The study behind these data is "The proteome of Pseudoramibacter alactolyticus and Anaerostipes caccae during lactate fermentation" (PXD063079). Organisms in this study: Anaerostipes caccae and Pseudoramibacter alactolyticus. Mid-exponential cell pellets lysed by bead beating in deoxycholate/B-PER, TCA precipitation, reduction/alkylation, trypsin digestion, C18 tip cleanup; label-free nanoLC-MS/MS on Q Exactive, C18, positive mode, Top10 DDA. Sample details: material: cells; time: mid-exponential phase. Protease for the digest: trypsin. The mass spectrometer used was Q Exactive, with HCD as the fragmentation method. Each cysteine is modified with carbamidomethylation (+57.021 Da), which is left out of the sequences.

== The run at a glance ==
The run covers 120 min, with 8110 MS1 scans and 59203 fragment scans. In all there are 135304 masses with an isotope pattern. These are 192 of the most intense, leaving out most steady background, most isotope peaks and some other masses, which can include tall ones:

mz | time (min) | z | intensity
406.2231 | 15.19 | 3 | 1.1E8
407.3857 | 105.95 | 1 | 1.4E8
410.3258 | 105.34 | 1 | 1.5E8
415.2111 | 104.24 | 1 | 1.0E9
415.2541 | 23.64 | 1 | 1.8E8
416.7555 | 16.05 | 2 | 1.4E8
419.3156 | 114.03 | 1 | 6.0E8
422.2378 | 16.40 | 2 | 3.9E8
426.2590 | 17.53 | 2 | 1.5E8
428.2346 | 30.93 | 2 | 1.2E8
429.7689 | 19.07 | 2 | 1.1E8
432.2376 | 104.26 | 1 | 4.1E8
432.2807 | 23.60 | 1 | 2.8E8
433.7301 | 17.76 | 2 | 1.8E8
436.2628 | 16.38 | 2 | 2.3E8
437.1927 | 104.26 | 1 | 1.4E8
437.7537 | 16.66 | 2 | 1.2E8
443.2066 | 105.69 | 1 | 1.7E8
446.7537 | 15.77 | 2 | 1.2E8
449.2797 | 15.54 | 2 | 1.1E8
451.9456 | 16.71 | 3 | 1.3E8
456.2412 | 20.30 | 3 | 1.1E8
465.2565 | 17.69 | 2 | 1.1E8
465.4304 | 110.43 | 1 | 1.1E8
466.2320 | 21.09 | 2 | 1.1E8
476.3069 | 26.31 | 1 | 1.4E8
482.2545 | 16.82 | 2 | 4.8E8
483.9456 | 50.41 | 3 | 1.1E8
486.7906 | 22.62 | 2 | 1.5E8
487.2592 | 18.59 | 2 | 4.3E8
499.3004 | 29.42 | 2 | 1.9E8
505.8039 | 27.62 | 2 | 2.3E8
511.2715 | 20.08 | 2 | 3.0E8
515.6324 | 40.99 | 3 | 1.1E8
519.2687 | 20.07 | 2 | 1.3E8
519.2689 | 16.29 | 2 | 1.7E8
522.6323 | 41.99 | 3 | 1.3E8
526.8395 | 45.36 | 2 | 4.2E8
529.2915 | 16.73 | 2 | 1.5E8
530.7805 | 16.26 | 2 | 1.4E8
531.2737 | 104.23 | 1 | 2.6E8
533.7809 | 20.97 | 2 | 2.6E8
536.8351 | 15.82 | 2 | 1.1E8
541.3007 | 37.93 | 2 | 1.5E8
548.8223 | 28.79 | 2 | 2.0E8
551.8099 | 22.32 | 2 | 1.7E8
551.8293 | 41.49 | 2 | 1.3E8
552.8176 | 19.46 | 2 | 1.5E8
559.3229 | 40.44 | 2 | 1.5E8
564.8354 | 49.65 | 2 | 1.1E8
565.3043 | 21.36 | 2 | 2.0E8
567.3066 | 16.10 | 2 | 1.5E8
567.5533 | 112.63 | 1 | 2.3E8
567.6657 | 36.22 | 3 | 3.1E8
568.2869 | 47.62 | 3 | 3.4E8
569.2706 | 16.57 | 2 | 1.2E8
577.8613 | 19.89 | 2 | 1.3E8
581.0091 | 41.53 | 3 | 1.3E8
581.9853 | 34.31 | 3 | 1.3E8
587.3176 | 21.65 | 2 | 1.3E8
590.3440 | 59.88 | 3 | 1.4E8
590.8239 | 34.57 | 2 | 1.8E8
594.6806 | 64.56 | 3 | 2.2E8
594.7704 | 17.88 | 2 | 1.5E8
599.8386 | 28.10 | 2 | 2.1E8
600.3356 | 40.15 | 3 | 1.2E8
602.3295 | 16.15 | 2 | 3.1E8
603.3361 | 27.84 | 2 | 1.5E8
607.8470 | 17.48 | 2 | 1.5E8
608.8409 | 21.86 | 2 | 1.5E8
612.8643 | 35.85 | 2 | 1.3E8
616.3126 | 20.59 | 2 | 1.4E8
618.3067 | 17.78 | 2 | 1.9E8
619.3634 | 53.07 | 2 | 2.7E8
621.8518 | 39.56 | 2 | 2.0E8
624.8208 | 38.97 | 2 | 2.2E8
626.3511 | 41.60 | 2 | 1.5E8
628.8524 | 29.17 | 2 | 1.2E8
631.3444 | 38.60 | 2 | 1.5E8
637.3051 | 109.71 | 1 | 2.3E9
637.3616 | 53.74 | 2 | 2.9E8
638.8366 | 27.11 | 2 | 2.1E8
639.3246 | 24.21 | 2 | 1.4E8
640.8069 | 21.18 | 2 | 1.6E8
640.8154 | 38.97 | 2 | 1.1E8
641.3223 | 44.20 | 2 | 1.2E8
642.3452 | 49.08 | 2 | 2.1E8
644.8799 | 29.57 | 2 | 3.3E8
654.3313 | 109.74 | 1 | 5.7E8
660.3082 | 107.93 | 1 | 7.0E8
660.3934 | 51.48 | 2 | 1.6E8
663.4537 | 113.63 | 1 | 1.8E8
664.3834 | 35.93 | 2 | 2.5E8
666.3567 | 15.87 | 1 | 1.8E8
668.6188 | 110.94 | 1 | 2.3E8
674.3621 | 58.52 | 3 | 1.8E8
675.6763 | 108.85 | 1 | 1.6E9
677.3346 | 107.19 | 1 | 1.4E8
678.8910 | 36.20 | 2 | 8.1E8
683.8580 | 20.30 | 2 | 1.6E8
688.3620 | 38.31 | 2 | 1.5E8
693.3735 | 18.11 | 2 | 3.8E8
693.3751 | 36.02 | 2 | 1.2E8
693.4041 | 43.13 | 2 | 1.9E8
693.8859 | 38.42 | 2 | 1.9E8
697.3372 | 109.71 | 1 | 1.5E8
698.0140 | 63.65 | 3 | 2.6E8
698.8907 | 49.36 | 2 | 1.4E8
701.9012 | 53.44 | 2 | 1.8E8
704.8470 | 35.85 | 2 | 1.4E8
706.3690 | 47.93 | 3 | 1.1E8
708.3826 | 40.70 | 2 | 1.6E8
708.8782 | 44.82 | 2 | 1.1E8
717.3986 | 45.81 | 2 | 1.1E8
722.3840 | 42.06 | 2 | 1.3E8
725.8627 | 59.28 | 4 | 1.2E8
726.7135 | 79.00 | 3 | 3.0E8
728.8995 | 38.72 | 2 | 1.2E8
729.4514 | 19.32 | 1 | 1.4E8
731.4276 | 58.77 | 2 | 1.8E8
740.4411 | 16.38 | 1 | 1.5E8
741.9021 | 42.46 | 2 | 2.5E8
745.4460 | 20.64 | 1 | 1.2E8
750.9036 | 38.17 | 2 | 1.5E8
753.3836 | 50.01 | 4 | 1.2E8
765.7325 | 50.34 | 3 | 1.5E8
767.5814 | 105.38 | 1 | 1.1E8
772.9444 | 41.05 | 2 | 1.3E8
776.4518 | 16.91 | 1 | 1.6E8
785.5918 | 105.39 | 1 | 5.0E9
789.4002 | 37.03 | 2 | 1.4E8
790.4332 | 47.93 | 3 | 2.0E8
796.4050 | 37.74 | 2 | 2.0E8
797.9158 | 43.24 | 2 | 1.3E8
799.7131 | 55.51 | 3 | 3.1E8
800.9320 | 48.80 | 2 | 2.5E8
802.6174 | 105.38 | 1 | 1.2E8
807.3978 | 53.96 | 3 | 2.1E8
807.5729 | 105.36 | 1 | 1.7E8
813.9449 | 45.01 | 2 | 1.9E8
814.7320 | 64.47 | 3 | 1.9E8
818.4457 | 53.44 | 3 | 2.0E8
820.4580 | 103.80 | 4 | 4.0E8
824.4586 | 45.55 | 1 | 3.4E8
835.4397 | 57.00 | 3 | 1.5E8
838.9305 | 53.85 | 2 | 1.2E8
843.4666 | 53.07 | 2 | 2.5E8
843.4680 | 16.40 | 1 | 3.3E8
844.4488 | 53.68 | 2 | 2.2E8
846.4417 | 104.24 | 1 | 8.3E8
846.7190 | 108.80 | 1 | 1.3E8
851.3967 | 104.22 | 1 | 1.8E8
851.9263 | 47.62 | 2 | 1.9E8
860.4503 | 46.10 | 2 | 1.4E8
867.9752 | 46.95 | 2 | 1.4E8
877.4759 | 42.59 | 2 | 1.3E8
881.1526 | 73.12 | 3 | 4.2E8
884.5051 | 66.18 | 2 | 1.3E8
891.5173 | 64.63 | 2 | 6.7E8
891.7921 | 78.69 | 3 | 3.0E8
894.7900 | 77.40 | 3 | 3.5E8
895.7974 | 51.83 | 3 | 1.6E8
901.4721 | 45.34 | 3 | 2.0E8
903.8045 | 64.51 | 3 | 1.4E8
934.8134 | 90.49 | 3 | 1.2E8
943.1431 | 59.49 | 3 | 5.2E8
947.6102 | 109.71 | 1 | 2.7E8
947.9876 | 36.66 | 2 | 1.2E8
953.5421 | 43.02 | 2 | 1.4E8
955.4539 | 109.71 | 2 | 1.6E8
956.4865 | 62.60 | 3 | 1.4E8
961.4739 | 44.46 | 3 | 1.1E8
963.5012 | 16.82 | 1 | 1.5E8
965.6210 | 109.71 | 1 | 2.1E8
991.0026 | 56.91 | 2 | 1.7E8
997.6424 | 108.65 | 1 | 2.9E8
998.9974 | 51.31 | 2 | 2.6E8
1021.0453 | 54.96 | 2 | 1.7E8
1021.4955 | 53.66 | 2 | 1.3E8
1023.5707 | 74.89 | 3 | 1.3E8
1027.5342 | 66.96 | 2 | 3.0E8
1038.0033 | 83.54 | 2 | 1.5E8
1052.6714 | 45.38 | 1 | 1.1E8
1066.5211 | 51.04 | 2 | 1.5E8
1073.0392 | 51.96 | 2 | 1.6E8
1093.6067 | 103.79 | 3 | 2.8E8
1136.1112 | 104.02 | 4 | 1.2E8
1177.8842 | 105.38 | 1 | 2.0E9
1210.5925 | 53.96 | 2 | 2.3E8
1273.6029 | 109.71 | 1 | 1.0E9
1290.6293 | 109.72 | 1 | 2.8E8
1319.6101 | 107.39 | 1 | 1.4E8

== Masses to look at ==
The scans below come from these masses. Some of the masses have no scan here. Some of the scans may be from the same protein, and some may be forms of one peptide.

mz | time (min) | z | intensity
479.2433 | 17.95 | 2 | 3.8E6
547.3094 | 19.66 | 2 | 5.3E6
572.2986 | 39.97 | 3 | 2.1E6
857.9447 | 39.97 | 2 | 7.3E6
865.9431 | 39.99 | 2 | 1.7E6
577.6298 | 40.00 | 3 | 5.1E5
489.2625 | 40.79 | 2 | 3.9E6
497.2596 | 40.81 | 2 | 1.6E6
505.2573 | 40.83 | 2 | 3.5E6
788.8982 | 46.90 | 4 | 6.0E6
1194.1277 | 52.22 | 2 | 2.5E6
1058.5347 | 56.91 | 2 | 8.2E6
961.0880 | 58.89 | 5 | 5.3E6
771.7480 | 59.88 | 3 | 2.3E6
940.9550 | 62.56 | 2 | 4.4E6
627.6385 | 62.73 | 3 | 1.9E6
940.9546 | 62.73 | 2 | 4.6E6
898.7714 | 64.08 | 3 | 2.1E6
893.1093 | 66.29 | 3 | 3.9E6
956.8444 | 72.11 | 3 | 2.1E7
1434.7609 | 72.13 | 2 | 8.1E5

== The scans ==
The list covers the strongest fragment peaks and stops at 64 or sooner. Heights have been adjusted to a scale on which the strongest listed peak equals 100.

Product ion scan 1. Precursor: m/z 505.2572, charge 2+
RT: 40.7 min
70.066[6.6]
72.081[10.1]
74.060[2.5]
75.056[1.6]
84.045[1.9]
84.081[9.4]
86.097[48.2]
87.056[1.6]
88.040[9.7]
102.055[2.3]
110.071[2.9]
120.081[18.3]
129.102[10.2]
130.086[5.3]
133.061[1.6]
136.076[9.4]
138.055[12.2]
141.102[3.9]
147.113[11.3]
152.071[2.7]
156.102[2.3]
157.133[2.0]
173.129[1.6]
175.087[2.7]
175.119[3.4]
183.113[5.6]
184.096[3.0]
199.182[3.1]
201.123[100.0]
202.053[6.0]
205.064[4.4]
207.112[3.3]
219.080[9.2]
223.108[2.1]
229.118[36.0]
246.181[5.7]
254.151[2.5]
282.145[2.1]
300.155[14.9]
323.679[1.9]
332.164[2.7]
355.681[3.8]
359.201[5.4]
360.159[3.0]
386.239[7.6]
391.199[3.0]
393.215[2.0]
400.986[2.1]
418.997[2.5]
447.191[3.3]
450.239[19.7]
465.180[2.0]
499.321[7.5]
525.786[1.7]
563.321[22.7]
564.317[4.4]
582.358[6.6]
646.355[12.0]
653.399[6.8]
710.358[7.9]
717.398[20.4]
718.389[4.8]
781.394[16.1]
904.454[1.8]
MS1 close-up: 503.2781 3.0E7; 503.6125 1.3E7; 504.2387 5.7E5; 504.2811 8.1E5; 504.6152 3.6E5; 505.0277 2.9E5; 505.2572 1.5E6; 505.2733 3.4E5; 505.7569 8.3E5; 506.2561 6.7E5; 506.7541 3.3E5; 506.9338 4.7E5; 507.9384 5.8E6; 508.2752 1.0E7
Interpreted peaks:
mz,ion
147.113,y1 +K
246.181,y2 +V
393.215,y3 +M(ox)
450.239,y4 +G
563.321,y5 +L
710.358,y6 +M(ox)
355.681,y6 2+
781.394,y7 +A
391.199,y7 2+
229.118,b2 +DL
300.155,b3 +A
447.191,b4 +M(ox)
129.102,y1-H2O
130.086,y1-NH3
386.239,y4-CH4SO
499.321,y5-CH4SO
646.355,y6-CH4SO
717.398,y7-CH4SO
359.201,y7-CH4SO 2+
282.145,b3-H2O
88.040,a1
201.123,a2
205.064,internal GM(ox)
219.080,internal AM(ox)
332.164,internal LAM(ox)
465.180,internal M(ox)LGM(ox)
72.081,imm V
84.081,imm K-NH3
86.097,imm L/I
Candidate: DLAM(ox)LGM(ox)VK
Confidence: 99%
Also possible: nothing close
Source protein: UPF0145 protein HMP0721_2405 (HMP0721_2405, E6MK69)

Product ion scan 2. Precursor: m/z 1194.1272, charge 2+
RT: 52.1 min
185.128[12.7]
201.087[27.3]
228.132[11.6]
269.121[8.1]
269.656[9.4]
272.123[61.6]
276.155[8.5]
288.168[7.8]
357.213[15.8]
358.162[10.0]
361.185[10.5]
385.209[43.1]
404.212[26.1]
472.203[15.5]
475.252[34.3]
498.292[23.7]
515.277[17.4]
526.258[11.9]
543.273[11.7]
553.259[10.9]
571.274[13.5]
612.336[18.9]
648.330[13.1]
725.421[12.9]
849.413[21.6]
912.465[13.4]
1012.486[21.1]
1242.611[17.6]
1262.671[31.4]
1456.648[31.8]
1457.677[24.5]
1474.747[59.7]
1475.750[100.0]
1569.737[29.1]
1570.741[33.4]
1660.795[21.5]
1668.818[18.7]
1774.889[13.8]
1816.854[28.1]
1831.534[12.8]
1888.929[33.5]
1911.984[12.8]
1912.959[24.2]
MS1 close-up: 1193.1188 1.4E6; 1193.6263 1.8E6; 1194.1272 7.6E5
Interpreted peaks:
mz,ion
276.155,y2 +EK
404.212,y4 +GA
475.252,y5 +A
1262.671,y11
1474.747,y13 +PD
1660.795,y15 +AD
201.087,b2 +AE
272.123,b3 +A
385.209,b4 +L
498.292,b5 +I
612.336,b6 +N
725.421,b7 +I
357.213,a4
1475.750,y13 iso1
Candidate: AEALINIADPDFREELIAGAEK picked at isotope +2
Confidence: 95%
Also possible: nothing close
Source protein: Butyryl-CoA:acetate CoA-transferase (HMP0721_2252, E6MJR7)

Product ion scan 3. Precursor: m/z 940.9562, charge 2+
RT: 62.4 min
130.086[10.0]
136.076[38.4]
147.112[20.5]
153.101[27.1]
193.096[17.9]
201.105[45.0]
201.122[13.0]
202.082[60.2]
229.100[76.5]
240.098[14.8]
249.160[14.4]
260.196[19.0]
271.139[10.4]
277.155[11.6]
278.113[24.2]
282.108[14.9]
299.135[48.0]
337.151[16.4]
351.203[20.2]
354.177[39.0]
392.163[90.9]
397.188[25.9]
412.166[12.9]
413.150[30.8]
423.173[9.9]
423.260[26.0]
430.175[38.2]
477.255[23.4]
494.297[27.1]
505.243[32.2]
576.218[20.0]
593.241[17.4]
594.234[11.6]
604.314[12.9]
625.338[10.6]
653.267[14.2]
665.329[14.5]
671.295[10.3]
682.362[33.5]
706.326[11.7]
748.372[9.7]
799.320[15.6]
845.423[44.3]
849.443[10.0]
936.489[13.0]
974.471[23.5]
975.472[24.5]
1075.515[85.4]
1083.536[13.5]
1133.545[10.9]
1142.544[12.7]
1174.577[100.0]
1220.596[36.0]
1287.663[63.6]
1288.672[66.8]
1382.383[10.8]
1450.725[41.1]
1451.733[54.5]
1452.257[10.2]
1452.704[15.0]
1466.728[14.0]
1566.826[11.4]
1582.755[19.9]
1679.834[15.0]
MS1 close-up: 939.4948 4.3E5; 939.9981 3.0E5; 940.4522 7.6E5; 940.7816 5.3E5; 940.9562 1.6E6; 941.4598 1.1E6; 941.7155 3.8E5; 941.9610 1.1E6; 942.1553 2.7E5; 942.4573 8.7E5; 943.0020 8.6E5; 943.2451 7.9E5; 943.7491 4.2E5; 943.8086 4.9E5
Interpreted peaks:
mz,ion
147.112,y1 +K
260.196,y2 +L
423.260,y3 +Y
494.297,y4 +A
625.338,y5 +M
682.362,y6 +G
845.423,y7 +Y
974.471,y8 +E
1075.515,y9 +T
1174.577,y10 +V
1287.663,y11 +I
1450.725,y12 +Y
202.082,b2 +SN
299.135,b3 +P
430.175,b4 +M
593.241,b5 +Y
706.326,b6 +I
130.086,y1-NH3
665.329,y6-NH3
282.108,b3-NH3
412.166,b4-H2O
413.150,b4-NH3
576.218,b5-NH3
271.139,a3
201.105,internal PM-CO
201.122,internal VT
229.100,internal PM
249.160,internal YI-CO
277.155,internal YI
392.163,internal PMY
423.173,internal YGMA
604.314,internal PMYIV
136.076,imm Y
975.472,y8 iso1
1288.672,y11 iso1
1451.733,y12 iso1
Candidate: SNPMYIVTEYGMAYLK picked at isotope +1
Confidence: 99%
Also possible: nothing close
Source protein: Butyryl-CoA:acetate CoA-transferase (HMP0721_2252, E6MJR7)

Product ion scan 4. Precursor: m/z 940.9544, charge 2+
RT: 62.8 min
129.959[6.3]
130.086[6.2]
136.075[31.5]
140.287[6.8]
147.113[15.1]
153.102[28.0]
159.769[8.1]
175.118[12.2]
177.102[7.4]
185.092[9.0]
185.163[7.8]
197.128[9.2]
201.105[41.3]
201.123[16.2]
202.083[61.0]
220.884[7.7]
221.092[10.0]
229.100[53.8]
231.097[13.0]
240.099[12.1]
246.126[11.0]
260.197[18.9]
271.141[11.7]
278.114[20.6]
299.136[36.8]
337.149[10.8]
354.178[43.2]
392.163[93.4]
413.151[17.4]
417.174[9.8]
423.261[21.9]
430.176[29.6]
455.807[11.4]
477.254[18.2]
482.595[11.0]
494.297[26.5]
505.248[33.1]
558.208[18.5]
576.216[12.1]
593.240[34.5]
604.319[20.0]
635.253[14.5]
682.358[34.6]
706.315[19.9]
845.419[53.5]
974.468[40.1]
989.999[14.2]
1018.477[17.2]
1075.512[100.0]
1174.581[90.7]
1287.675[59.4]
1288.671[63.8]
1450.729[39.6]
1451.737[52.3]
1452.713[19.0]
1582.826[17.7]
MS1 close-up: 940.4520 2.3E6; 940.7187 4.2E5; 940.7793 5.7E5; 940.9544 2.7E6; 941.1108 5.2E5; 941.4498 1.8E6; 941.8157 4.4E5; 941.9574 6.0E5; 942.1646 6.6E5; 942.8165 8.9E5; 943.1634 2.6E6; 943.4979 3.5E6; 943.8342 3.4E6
Interpreted peaks:
mz,ion
147.113,y1 +K
260.197,y2 +L
423.261,y3 +Y
494.297,y4 +A
682.358,y6 +GM
845.419,y7 +Y
974.468,y8 +E
1075.512,y9 +T
1174.581,y10 +V
1287.675,y11 +I
1450.729,y12 +Y
202.083,b2 +SN
299.136,b3 +P
430.176,b4 +M
593.240,b5 +Y
130.086,y1-NH3
413.151,b4-NH3
576.216,b5-NH3
271.141,a3
201.105,internal PM-CO
201.123,internal VT
221.092,internal YG
229.100,internal PM
231.097,internal TE
392.163,internal PMY
505.248,internal PMYI
604.319,internal PMYIV
136.075,imm Y
1288.671,y11 iso1
1451.737,y12 iso1
Candidate: SNPMYIVTEYGMAYLK picked at isotope +1
Confidence: 99%
Also possible: nothing close
Source protein: Butyryl-CoA:acetate CoA-transferase (HMP0721_2252, E6MJR7)

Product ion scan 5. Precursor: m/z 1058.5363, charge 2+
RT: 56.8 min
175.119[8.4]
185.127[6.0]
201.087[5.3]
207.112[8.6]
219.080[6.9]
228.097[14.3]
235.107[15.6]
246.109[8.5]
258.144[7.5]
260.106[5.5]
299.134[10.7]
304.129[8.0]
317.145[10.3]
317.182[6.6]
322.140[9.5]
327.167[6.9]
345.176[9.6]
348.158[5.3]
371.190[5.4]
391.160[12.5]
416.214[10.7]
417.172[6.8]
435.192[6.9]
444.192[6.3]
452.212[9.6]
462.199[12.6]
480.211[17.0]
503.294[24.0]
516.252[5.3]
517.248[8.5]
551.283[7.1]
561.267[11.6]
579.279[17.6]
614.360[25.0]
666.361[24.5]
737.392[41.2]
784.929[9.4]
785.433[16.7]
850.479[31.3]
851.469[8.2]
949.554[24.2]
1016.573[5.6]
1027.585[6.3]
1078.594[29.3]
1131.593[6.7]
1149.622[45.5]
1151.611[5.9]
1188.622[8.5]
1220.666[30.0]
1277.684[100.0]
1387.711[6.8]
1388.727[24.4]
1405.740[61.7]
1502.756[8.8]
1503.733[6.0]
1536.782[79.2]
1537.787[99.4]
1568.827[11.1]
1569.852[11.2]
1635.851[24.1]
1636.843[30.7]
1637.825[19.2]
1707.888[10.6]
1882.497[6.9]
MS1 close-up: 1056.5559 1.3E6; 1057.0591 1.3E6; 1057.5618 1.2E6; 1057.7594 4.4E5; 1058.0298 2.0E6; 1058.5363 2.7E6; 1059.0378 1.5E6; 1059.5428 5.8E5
Interpreted peaks:
mz,ion
175.119,y1 +R
503.294,y5
666.361,y6 +Y
737.392,y7 +A
850.479,y8 +I
949.554,y9 +V
1078.594,y10 +E
1149.622,y11 +A
1220.666,y12 +A
1277.684,y13 +G
1405.740,y14 +Q
1536.782,y15 +M
1635.851,y16 +V
235.107,b2 +YA
322.140,b3 +S
480.211,b5 +SA
579.279,b6 +V
1388.727,y14-NH3
304.129,b3-H2O
391.160,b4-H2O
462.199,b5-H2O
561.267,b6-H2O
207.112,a2
452.212,a5
551.283,a6
185.127,internal IA
201.087,internal AE
228.097,internal ASS-H2O
246.109,internal ASS
258.144,internal SAV
260.106,internal MQ
317.145,internal ASSA
345.176,internal SSAV
371.190,internal AAEV
1537.787,y15 iso1
1636.843,y16 iso1
Candidate: YASSAVMQGAAEVIAYGTAVR picked at isotope +1
Confidence: 99%
Also possible: nothing close
Source protein: UPF0145 protein HMP0721_2405 (HMP0721_2405, E6MK69)

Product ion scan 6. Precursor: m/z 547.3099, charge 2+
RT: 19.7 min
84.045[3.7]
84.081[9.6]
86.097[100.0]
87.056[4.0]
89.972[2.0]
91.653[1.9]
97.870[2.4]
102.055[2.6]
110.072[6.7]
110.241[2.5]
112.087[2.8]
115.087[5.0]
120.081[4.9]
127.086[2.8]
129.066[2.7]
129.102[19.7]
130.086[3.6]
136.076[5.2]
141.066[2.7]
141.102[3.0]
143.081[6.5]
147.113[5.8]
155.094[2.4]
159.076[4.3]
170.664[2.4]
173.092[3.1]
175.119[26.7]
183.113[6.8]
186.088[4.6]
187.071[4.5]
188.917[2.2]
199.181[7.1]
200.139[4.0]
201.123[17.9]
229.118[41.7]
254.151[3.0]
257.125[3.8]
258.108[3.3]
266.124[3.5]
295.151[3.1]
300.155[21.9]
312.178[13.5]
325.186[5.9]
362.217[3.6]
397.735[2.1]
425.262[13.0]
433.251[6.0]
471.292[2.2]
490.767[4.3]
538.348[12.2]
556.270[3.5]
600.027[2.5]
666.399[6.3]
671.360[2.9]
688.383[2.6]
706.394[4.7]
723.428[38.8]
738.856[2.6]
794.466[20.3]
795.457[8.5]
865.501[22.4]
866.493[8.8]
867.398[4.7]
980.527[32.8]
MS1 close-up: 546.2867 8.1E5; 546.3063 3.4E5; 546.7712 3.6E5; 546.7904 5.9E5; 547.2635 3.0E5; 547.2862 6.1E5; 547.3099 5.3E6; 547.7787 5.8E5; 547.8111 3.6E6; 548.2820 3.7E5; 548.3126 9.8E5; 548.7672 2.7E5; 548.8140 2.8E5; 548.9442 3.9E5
Interpreted peaks:
mz,ion
175.119,y1 +R
312.178,y2 +H
425.262,y3 +L
538.348,y4 +I
666.399,y5 +Q
723.428,y6 +G
362.217,y6 2+
794.466,y7 +A
397.735,y7 2+
865.501,y8 +A
433.251,y8 2+
980.527,y9 +D
490.767,y9 2+
229.118,b2 +ID
300.155,b3 +A
556.270,b6 +AGQ
295.151,y2-NH3
706.394,y6-NH3
201.123,a2
115.087,internal AA-CO
129.066,internal AG
143.081,internal AA
159.076,internal DA-CO
186.088,internal GQ
187.071,internal DA
257.125,internal AGQ
258.108,internal DAA
84.045,imm Q-NH3
86.097,imm L/I
110.072,imm H
112.087,imm R-NH3
Candidate: IDAAGQILHR
Confidence: 99%
Also possible: nothing close
Source protein: Hydrolase, NUDIX family (HMP0721_2054, E6MJ69)

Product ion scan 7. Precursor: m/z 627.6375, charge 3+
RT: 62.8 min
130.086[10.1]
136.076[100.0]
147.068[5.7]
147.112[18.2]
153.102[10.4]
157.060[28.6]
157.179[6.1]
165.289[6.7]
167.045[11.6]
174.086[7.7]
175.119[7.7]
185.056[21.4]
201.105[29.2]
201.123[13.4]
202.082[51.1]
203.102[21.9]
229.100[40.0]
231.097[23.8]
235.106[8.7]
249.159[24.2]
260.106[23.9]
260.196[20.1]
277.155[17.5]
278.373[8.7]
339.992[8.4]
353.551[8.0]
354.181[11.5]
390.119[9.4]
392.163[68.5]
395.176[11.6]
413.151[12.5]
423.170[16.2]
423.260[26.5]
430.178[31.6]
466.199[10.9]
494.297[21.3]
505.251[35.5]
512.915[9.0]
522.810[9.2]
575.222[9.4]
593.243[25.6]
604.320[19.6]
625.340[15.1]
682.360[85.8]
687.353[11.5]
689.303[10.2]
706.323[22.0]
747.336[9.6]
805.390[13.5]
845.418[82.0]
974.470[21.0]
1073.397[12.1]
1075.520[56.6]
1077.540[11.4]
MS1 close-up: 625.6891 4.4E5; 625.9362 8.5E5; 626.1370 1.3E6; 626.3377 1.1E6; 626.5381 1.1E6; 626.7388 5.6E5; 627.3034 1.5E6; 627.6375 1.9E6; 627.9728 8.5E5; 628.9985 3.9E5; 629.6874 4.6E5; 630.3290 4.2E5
Interpreted peaks:
mz,ion
147.112,y1 +K
260.196,y2 +L
423.260,y3 +Y
494.297,y4 +A
625.340,y5 +M
682.360,y6 +G
845.418,y7 +Y
974.470,y8 +E
1075.520,y9 +T
202.082,b2 +SN
430.178,b4 +PM
593.243,b5 +Y
706.323,b6 +I
805.390,b7 +V
130.086,y1-NH3
185.056,b2-NH3
413.151,b4-NH3
575.222,b5-H2O
689.303,b6-NH3
174.086,a2
201.105,internal PM-CO
201.123,internal VT
203.102,internal TE-CO
229.100,internal PM
231.097,internal TE
235.106,internal AY
249.159,internal YI-CO
260.106,internal GMA
277.155,internal YI
392.163,internal PMY
423.170,internal YGMA
505.251,internal PMYI
604.320,internal PMYIV
136.076,imm Y
Candidate: SNPMYIVTEYGMAYLK picked at isotope +1
Confidence: 99%
Also possible: nothing close
Source protein: Butyryl-CoA:acetate CoA-transferase (HMP0721_2252, E6MJR7)

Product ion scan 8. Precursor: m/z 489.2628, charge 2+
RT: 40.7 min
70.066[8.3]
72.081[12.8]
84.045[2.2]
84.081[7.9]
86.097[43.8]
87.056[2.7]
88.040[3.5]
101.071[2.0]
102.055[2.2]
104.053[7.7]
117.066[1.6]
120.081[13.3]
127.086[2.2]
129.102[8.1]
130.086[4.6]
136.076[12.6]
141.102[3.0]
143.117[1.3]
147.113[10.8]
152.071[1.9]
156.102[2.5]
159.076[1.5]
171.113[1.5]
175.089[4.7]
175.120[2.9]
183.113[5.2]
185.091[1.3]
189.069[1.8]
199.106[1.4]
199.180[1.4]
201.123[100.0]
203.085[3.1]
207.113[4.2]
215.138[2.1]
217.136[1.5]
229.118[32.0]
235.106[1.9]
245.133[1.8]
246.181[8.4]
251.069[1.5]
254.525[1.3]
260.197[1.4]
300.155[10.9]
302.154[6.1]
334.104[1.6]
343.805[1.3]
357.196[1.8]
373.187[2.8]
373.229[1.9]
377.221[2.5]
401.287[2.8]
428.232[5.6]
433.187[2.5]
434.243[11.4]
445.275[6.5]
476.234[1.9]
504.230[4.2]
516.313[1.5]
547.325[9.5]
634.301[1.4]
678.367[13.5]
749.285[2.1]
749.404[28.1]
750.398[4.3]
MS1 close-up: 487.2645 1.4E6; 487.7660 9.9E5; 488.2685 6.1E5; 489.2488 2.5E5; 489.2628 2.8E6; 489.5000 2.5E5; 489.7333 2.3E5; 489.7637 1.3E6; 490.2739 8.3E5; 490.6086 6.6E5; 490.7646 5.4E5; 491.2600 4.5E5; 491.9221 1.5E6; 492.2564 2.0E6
Against scan 1, this peptide measures about 31.99 Da lighter. The peaks in common include scan 1's b2, b3, y1 and y2. Moved by the same mass: that scan's y6 to 678.367, y7 to 749.404.
Interpreted peaks:
mz,ion
147.113,y1 +K
246.181,y2 +V
377.221,y3 +M
434.243,y4 +G
547.325,y5 +L
678.367,y6 +M
749.404,y7 +A
229.118,b2 +DL
300.155,b3 +A
129.102,y1-H2O
130.086,y1-NH3
88.040,a1
201.123,a2
143.117,internal LG-CO
171.113,internal LG
175.089,internal AM-CO
189.069,internal GM
203.085,internal AM
217.136,internal ML-CO
245.133,internal ML
302.154,internal MLG
373.187,internal AMLG
72.081,imm V
84.081,imm K-NH3
86.097,imm L/I
104.053,imm M
Candidate: DLAMLGMVK
Confidence: 99%
Also possible: nothing close
Source protein: UPF0145 protein HMP0721_2405 (HMP0721_2405, E6MK69)

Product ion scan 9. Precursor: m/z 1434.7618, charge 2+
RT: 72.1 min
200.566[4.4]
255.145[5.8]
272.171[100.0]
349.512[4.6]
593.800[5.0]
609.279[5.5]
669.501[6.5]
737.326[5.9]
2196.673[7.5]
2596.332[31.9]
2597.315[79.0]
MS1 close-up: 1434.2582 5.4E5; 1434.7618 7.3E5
Interpreted peaks:
mz,ion
272.171,y2 +PR
2596.332,b25
255.145,y2-NH3
2597.315,b25 iso1
Candidate: ELAEETGLTGLPLTLIGVFSEPGRDPR picked at isotope +1
Confidence: 60%
Also possible: nothing close
Source protein: Hydrolase, NUDIX family (HMP0721_2054, E6MJ69), if the peptide is right

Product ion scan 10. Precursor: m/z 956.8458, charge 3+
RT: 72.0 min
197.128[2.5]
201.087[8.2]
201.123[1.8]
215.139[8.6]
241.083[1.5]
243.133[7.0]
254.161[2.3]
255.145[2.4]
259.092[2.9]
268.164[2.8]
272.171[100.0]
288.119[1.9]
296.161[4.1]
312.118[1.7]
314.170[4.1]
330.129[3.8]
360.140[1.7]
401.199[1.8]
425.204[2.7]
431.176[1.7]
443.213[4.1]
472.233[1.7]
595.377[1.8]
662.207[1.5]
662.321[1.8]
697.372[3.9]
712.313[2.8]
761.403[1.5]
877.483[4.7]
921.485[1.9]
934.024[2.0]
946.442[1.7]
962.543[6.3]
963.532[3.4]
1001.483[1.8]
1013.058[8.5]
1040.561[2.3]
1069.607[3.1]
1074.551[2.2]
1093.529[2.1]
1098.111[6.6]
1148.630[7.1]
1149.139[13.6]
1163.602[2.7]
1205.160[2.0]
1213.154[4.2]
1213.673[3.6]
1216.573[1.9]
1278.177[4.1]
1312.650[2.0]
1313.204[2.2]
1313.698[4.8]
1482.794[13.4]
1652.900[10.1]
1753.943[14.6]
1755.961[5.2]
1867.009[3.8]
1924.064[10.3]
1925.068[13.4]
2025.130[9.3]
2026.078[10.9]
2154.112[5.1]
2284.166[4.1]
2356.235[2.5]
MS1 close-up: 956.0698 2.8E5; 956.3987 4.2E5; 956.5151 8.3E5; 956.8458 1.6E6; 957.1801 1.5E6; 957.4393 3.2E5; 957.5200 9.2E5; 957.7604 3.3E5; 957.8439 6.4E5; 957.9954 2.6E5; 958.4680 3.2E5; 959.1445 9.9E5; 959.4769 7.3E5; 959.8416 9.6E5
Interpreted peaks:
mz,ion
272.171,y2 +PR
697.372,y6
1753.943,y16
877.483,y16 2+
934.024,y17 2+ +L
1924.064,y18 +G
962.543,y18 2+
2025.130,y19 +T
1013.058,y19 2+
1069.607,y20 2+ +L
1098.111,y21 2+ +G
1148.630,y22 2+ +T
1213.154,y23 2+ +E
1313.204,y25 2+ +AE
243.133,b2 +EL
314.170,b3 +A
443.213,b4 +E
1001.483,b10
254.161,y2-H2O
255.145,y2-NH3
1312.650,y12-NH3
296.161,b3-H2O
425.204,b4-H2O
712.313,b7-H2O
215.139,a2
201.087,internal AE
241.083,internal EE-H2O
259.092,internal EE
268.164,internal GLP
288.119,internal ETG
312.118,internal AEE-H2O
330.129,internal AEE
360.140,internal EET
431.176,internal AEET
595.377,internal PLTLIG
1149.139,y22 2+ iso1
1313.698,y25 2+ iso1
1925.068,y18 iso1
Candidate: ELAEETGLTGLPLTLIGVFSEPGRDPR picked at isotope +1
Confidence: 90%
Also possible: nothing close
Source protein: Hydrolase, NUDIX family (HMP0721_2054, E6MJ69)

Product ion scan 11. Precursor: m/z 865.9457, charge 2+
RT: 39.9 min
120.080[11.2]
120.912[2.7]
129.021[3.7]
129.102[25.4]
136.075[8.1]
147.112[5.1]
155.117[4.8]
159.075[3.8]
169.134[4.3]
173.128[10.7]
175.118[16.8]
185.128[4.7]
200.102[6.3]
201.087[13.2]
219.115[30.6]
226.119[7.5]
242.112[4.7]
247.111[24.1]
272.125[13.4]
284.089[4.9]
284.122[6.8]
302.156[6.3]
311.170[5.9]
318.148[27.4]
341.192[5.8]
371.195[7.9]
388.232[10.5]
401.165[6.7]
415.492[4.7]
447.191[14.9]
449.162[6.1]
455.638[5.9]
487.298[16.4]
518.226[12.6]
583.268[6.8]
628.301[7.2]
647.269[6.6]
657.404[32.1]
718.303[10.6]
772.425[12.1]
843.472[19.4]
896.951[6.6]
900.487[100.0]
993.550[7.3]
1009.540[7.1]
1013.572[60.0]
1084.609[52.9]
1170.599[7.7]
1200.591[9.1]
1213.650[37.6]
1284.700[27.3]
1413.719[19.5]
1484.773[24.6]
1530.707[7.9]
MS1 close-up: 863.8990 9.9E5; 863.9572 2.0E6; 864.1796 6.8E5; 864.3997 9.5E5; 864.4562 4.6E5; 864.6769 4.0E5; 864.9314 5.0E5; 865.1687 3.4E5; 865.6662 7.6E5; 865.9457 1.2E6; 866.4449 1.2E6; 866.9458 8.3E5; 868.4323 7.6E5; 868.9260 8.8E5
Interpreted peaks:
mz,ion
175.118,y1 +R
388.232,y3 +NV
487.298,y4 +V
657.404,y6 +AV
772.425,y7 +D
843.472,y8 +A
900.487,y9 +G
1013.572,y10 +L
1084.609,y11 +A
1213.650,y12 +E
1284.700,y13 +A
1413.719,y14 +E
1484.773,y15 +A
247.111,b2 +M(ox)V
318.148,b3 +A
447.191,b4 +E
518.226,b5 +A
647.269,b6 +E
718.303,b7 +A
583.268,b6-CH4SO
219.115,a2
185.128,internal AL
201.087,internal AE
272.125,internal AEA
371.195,internal VAEA
401.165,internal AEAE
Candidate: M(ox)VAEAEALGADAVVNVR
Confidence: 99%
Also possible: nothing close
Source protein: UPF0145 protein HMP0721_2405 (HMP0721_2405, E6MK69)

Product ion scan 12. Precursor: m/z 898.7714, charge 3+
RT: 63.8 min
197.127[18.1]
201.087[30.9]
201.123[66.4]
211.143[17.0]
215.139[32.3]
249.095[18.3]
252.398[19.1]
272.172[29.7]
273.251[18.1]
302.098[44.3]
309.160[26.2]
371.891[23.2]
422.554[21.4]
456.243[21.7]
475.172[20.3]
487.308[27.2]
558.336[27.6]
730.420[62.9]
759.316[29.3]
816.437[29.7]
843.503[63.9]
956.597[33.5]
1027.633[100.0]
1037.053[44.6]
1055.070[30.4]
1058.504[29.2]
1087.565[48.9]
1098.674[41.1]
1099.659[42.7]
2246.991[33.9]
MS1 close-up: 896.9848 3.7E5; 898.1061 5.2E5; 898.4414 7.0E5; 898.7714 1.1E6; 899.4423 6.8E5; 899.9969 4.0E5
Interpreted peaks:
mz,ion
487.308,y4
558.336,y5 +A
730.420,y7 +TA
843.503,y8 +L
956.597,y9 +I
1027.633,y10 +A
1098.674,y11 +A
1037.053,y19 2+
1087.565,y20 2+ +T
302.098,b3 +GDE
197.127,internal LT-H2O
201.087,internal EA
215.139,internal LT
Candidate: GDEAM(ox)TFQ(deam)DLAFDHAAILTAALAQR picked at isotope +1
Confidence: 90%
Also possible: nothing close
Source protein: Hydrolase, NUDIX family (HMP0721_2054, E6MJ69)

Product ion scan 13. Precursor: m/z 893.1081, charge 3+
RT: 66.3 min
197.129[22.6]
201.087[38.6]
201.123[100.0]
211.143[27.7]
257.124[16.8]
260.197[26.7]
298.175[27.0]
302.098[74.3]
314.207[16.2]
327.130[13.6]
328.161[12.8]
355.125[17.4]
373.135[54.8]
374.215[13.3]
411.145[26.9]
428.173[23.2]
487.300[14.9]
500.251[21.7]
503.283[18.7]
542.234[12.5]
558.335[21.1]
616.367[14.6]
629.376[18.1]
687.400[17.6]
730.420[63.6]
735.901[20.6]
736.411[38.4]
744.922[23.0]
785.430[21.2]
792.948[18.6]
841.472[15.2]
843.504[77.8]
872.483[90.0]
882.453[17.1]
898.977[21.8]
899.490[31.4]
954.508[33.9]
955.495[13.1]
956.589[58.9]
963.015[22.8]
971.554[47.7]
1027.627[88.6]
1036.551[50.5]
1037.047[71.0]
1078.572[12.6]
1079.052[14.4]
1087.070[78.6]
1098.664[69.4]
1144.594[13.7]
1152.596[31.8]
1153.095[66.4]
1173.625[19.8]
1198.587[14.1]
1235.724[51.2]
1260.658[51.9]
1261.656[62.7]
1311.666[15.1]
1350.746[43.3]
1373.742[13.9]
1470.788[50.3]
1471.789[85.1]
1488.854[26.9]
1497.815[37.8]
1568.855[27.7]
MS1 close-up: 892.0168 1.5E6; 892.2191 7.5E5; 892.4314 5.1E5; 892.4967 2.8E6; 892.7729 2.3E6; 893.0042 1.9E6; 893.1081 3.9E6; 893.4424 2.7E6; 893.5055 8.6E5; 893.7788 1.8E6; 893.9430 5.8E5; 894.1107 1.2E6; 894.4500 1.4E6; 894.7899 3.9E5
Interpreted peaks:
mz,ion
374.215,y3 +AQR
487.300,y4 +L
558.335,y5 +A
629.376,y6 +A
730.420,y7 +T
843.504,y8 +L
956.589,y9 +I
1027.627,y10 +A
1098.664,y11 +A
1235.724,y12 +H
1350.746,y13 +D
1497.815,y14 +F
1568.855,y15 +A
841.472,y16 2+ +L
898.977,y17 2+ +D
963.015,y18 2+ +Q
1036.551,y19 2+ +F
1087.070,y20 2+ +T
1152.596,y21 2+ +M
302.098,b3 +GDE
373.135,b4 +A
954.508,y18-NH3 2+
355.125,b4-H2O
201.087,internal EA
1037.047,y19 2+ iso1
1153.095,y21 2+ iso1
Candidate: GDEAMTFQDLAFDHAAILTAALAQR picked at isotope +1
Confidence: 99%
Also possible: nothing close
Source protein: Hydrolase, NUDIX family (HMP0721_2054, E6MJ69)

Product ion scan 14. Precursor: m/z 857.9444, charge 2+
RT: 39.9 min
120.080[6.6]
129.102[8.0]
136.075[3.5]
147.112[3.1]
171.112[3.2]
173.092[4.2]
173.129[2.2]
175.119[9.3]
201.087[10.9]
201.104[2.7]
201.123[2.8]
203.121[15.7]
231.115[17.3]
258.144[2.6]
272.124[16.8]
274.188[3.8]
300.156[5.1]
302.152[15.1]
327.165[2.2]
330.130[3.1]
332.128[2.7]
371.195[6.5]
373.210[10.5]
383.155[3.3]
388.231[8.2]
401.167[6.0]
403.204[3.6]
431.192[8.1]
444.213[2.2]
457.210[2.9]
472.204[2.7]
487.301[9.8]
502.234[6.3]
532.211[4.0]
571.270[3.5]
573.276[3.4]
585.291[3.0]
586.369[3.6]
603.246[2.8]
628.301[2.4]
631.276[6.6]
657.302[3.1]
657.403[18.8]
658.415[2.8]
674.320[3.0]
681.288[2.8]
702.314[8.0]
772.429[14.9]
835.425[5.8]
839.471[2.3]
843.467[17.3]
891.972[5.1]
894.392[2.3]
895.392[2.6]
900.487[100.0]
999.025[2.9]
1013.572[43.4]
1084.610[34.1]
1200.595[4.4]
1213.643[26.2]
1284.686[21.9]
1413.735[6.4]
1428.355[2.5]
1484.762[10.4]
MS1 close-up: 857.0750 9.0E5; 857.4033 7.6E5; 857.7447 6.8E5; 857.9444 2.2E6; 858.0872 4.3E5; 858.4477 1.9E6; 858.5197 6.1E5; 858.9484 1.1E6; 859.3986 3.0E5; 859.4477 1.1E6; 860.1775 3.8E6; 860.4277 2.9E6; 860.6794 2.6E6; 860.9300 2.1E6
Compared with scan 11, this peptide measures about 16.00 Da lighter. Shared peaks include scan 11's y8, y9, y10, y11, y12, y13, y14 and y15. Shifted by that mass: scan 11's b2 to 231.115, b3 to 302.152, b4 to 431.192, b5 to 502.234, b6 to 631.276.
Interpreted peaks:
mz,ion
175.119,y1 +R
274.188,y2 +V
388.231,y3 +N
487.301,y4 +V
586.369,y5 +V
657.403,y6 +A
772.429,y7 +D
843.467,y8 +A
900.487,y9 +G
1013.572,y10 +L
1084.610,y11 +A
1213.643,y12 +E
1284.686,y13 +A
1413.735,y14 +E
1484.762,y15 +A
231.115,b2 +MV
302.152,b3 +A
431.192,b4 +E
502.234,b5 +A
631.276,b6 +E
702.314,b7 +A
203.121,a2
403.204,a4
674.320,a7
171.112,internal VA
173.092,internal AE-CO
201.087,internal AE
272.124,internal AEA
300.156,internal VAE
330.130,internal EAE
401.167,internal AEAE
Candidate: MVAEAEALGADAVVNVR
Confidence: 99%
Also possible: nothing close
Source protein: UPF0145 protein HMP0721_2405 (HMP0721_2405, E6MK69)

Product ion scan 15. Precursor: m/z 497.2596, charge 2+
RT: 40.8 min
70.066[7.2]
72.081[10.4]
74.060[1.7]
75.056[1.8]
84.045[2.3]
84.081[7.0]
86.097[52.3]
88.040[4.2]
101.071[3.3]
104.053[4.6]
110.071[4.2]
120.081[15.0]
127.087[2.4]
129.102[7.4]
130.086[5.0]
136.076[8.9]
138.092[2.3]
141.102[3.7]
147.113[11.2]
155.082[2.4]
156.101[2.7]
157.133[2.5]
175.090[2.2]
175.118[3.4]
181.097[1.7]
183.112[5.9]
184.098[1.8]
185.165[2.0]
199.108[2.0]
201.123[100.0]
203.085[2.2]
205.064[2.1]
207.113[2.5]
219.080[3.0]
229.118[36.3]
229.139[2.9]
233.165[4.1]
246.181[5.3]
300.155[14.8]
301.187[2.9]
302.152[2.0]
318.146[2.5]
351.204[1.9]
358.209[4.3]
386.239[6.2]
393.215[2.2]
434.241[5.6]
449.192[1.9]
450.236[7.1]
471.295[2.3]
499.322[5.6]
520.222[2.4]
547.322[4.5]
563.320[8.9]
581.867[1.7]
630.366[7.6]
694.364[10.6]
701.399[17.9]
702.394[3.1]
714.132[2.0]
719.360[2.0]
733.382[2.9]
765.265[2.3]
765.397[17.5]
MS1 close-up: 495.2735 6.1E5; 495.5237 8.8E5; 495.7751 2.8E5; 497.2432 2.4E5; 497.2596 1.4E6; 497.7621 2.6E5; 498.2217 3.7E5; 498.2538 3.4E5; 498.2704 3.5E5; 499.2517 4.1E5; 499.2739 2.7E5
Against scan 1, the neutral mass is about 16.00 Da lighter. The peaks in common include that scan's b2, b3, y1, y2, y3, y4 and y5. Moved by the same mass: scan 1's y6 to 694.364, y7 to 765.397.
Interpreted peaks:
mz,ion
147.113,y1 +K
246.181,y2 +V
393.215,y3 +M(ox)
450.236,y4 +G
563.320,y5 +L
694.364,y6 +M
765.397,y7 +A
229.118,b2 +DL
300.155,b3 +A
129.102,y1-H2O
130.086,y1-NH3
386.239,y4-CH4SO
499.322,y5-CH4SO
630.366,y6-CH4SO
701.399,y7-CH4SO
88.040,a1
201.123,a2
175.090,internal AM-CO
203.085,internal AM
205.064,internal GM(ox)
302.152,internal MLG
318.146,internal LGM(ox)
72.081,imm V
84.081,imm K-NH3
86.097,imm L/I
104.053,imm M
Candidate: DLAMLGM(ox)VK
Confidence: 95%
Also possible: nothing close
Source protein: UPF0145 protein HMP0721_2405 (HMP0721_2405, E6MK69)

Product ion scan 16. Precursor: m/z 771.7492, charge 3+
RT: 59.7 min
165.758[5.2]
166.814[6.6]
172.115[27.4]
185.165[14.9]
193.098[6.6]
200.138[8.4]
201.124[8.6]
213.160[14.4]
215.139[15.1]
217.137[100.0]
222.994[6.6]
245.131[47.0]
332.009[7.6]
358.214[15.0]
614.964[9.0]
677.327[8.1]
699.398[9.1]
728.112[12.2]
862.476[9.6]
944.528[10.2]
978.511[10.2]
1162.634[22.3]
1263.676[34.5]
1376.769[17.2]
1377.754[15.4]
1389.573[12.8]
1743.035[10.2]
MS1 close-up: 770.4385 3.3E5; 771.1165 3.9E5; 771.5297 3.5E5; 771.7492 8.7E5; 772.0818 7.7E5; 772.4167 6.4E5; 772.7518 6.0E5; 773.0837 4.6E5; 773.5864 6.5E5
Interpreted peaks:
mz,ion
862.476,y8
1162.634,y11 +GKD
1263.676,y12 +T
1376.769,y13 +I
978.511,y18 2+
245.131,b2 +MI
358.214,b3 +L
217.137,a2
185.165,internal LV-CO
201.124,internal VT
213.160,internal LV
215.139,internal IT
Candidate: MILVTTDYITGKDLAMLGMVK
Confidence: 90%
Also possible: nothing close
Source protein: UPF0145 protein HMP0721_2405 (HMP0721_2405, E6MK69)

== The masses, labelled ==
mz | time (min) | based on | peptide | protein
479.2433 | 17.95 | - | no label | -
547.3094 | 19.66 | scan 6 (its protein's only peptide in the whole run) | IDAAGQILHR | Hydrolase, NUDIX family (E6MJ69) (rests on one peptide)
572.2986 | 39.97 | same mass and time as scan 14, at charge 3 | MVAEAEALGADAVVNVR | UPF0145 protein HMP0721_2405 (E6MK69)
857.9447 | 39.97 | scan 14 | MVAEAEALGADAVVNVR | UPF0145 protein HMP0721_2405 (E6MK69)
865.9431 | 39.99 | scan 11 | M(ox)VAEAEALGADAVVNVR | UPF0145 protein HMP0721_2405 (E6MK69)
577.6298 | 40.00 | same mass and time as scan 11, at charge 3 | M(ox)VAEAEALGADAVVNVR | UPF0145 protein HMP0721_2405 (E6MK69)
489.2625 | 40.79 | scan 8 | DLAMLGMVK | UPF0145 protein HMP0721_2405 (E6MK69)
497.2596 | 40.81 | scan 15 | DLAMLGM(ox)VK | UPF0145 protein HMP0721_2405 (E6MK69)
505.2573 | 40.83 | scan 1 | DLAM(ox)LGM(ox)VK | UPF0145 protein HMP0721_2405 (E6MK69)
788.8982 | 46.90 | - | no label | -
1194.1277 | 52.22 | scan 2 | AEALINIADPDFREELIAGAEK picked at isotope +2 | Butyryl-CoA:acetate CoA-transferase (E6MJR7)
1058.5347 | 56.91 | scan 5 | YASSAVMQGAAEVIAYGTAVR picked at isotope +1 | UPF0145 protein HMP0721_2405 (E6MK69)
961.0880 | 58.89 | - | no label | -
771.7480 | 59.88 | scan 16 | MILVTTDYITGKDLAMLGMVK | UPF0145 protein HMP0721_2405 (E6MK69)
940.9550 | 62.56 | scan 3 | SNPMYIVTEYGMAYLK picked at isotope +1 | Butyryl-CoA:acetate CoA-transferase (E6MJR7)
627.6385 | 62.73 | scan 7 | SNPMYIVTEYGMAYLK picked at isotope +1 | Butyryl-CoA:acetate CoA-transferase (E6MJR7)
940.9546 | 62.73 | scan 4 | SNPMYIVTEYGMAYLK picked at isotope +1 | Butyryl-CoA:acetate CoA-transferase (E6MJR7)
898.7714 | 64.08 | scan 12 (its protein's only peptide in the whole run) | GDEAM(ox)TFQ(deam)DLAFDHAAILTAALAQR picked at isotope +1 | Hydrolase, NUDIX family (E6MJ69) (rests on one peptide)
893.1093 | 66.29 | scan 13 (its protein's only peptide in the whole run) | GDEAMTFQDLAFDHAAILTAALAQR picked at isotope +1 | Hydrolase, NUDIX family (E6MJ69) (rests on one peptide)
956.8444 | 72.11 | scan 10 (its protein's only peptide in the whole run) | ELAEETGLTGLPLTLIGVFSEPGRDPR picked at isotope +1 | Hydrolase, NUDIX family (E6MJ69) (rests on one peptide)
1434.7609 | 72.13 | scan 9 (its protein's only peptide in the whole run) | ELAEETGLTGLPLTLIGVFSEPGRDPR picked at isotope +1 (uncertain) | Hydrolase, NUDIX family (E6MJ69), if the peptide is right (rests on one peptide)

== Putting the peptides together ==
- Scans 1, 5, 8, 11, 14, 15 and 16: 4 peptides of UPF0145 protein HMP0721_2405 (HMP0721_2405, E6MK69). These scans cover residues 1-21 and 64-101 of its 104 residues.
- Scans 2, 3, 4 and 7: 2 peptides of Butyryl-CoA:acetate CoA-transferase (HMP0721_2252, E6MJR7). These scans cover residues 392-407 and 415-436 of its 446 residues.
- Scans 6, 10, 12 and 13: 3 peptides of Hydrolase, NUDIX family (HMP0721_2054, E6MJ69). These scans cover residues 76-102 and 135-169 of its 173 residues. Scan 9 may belong here too.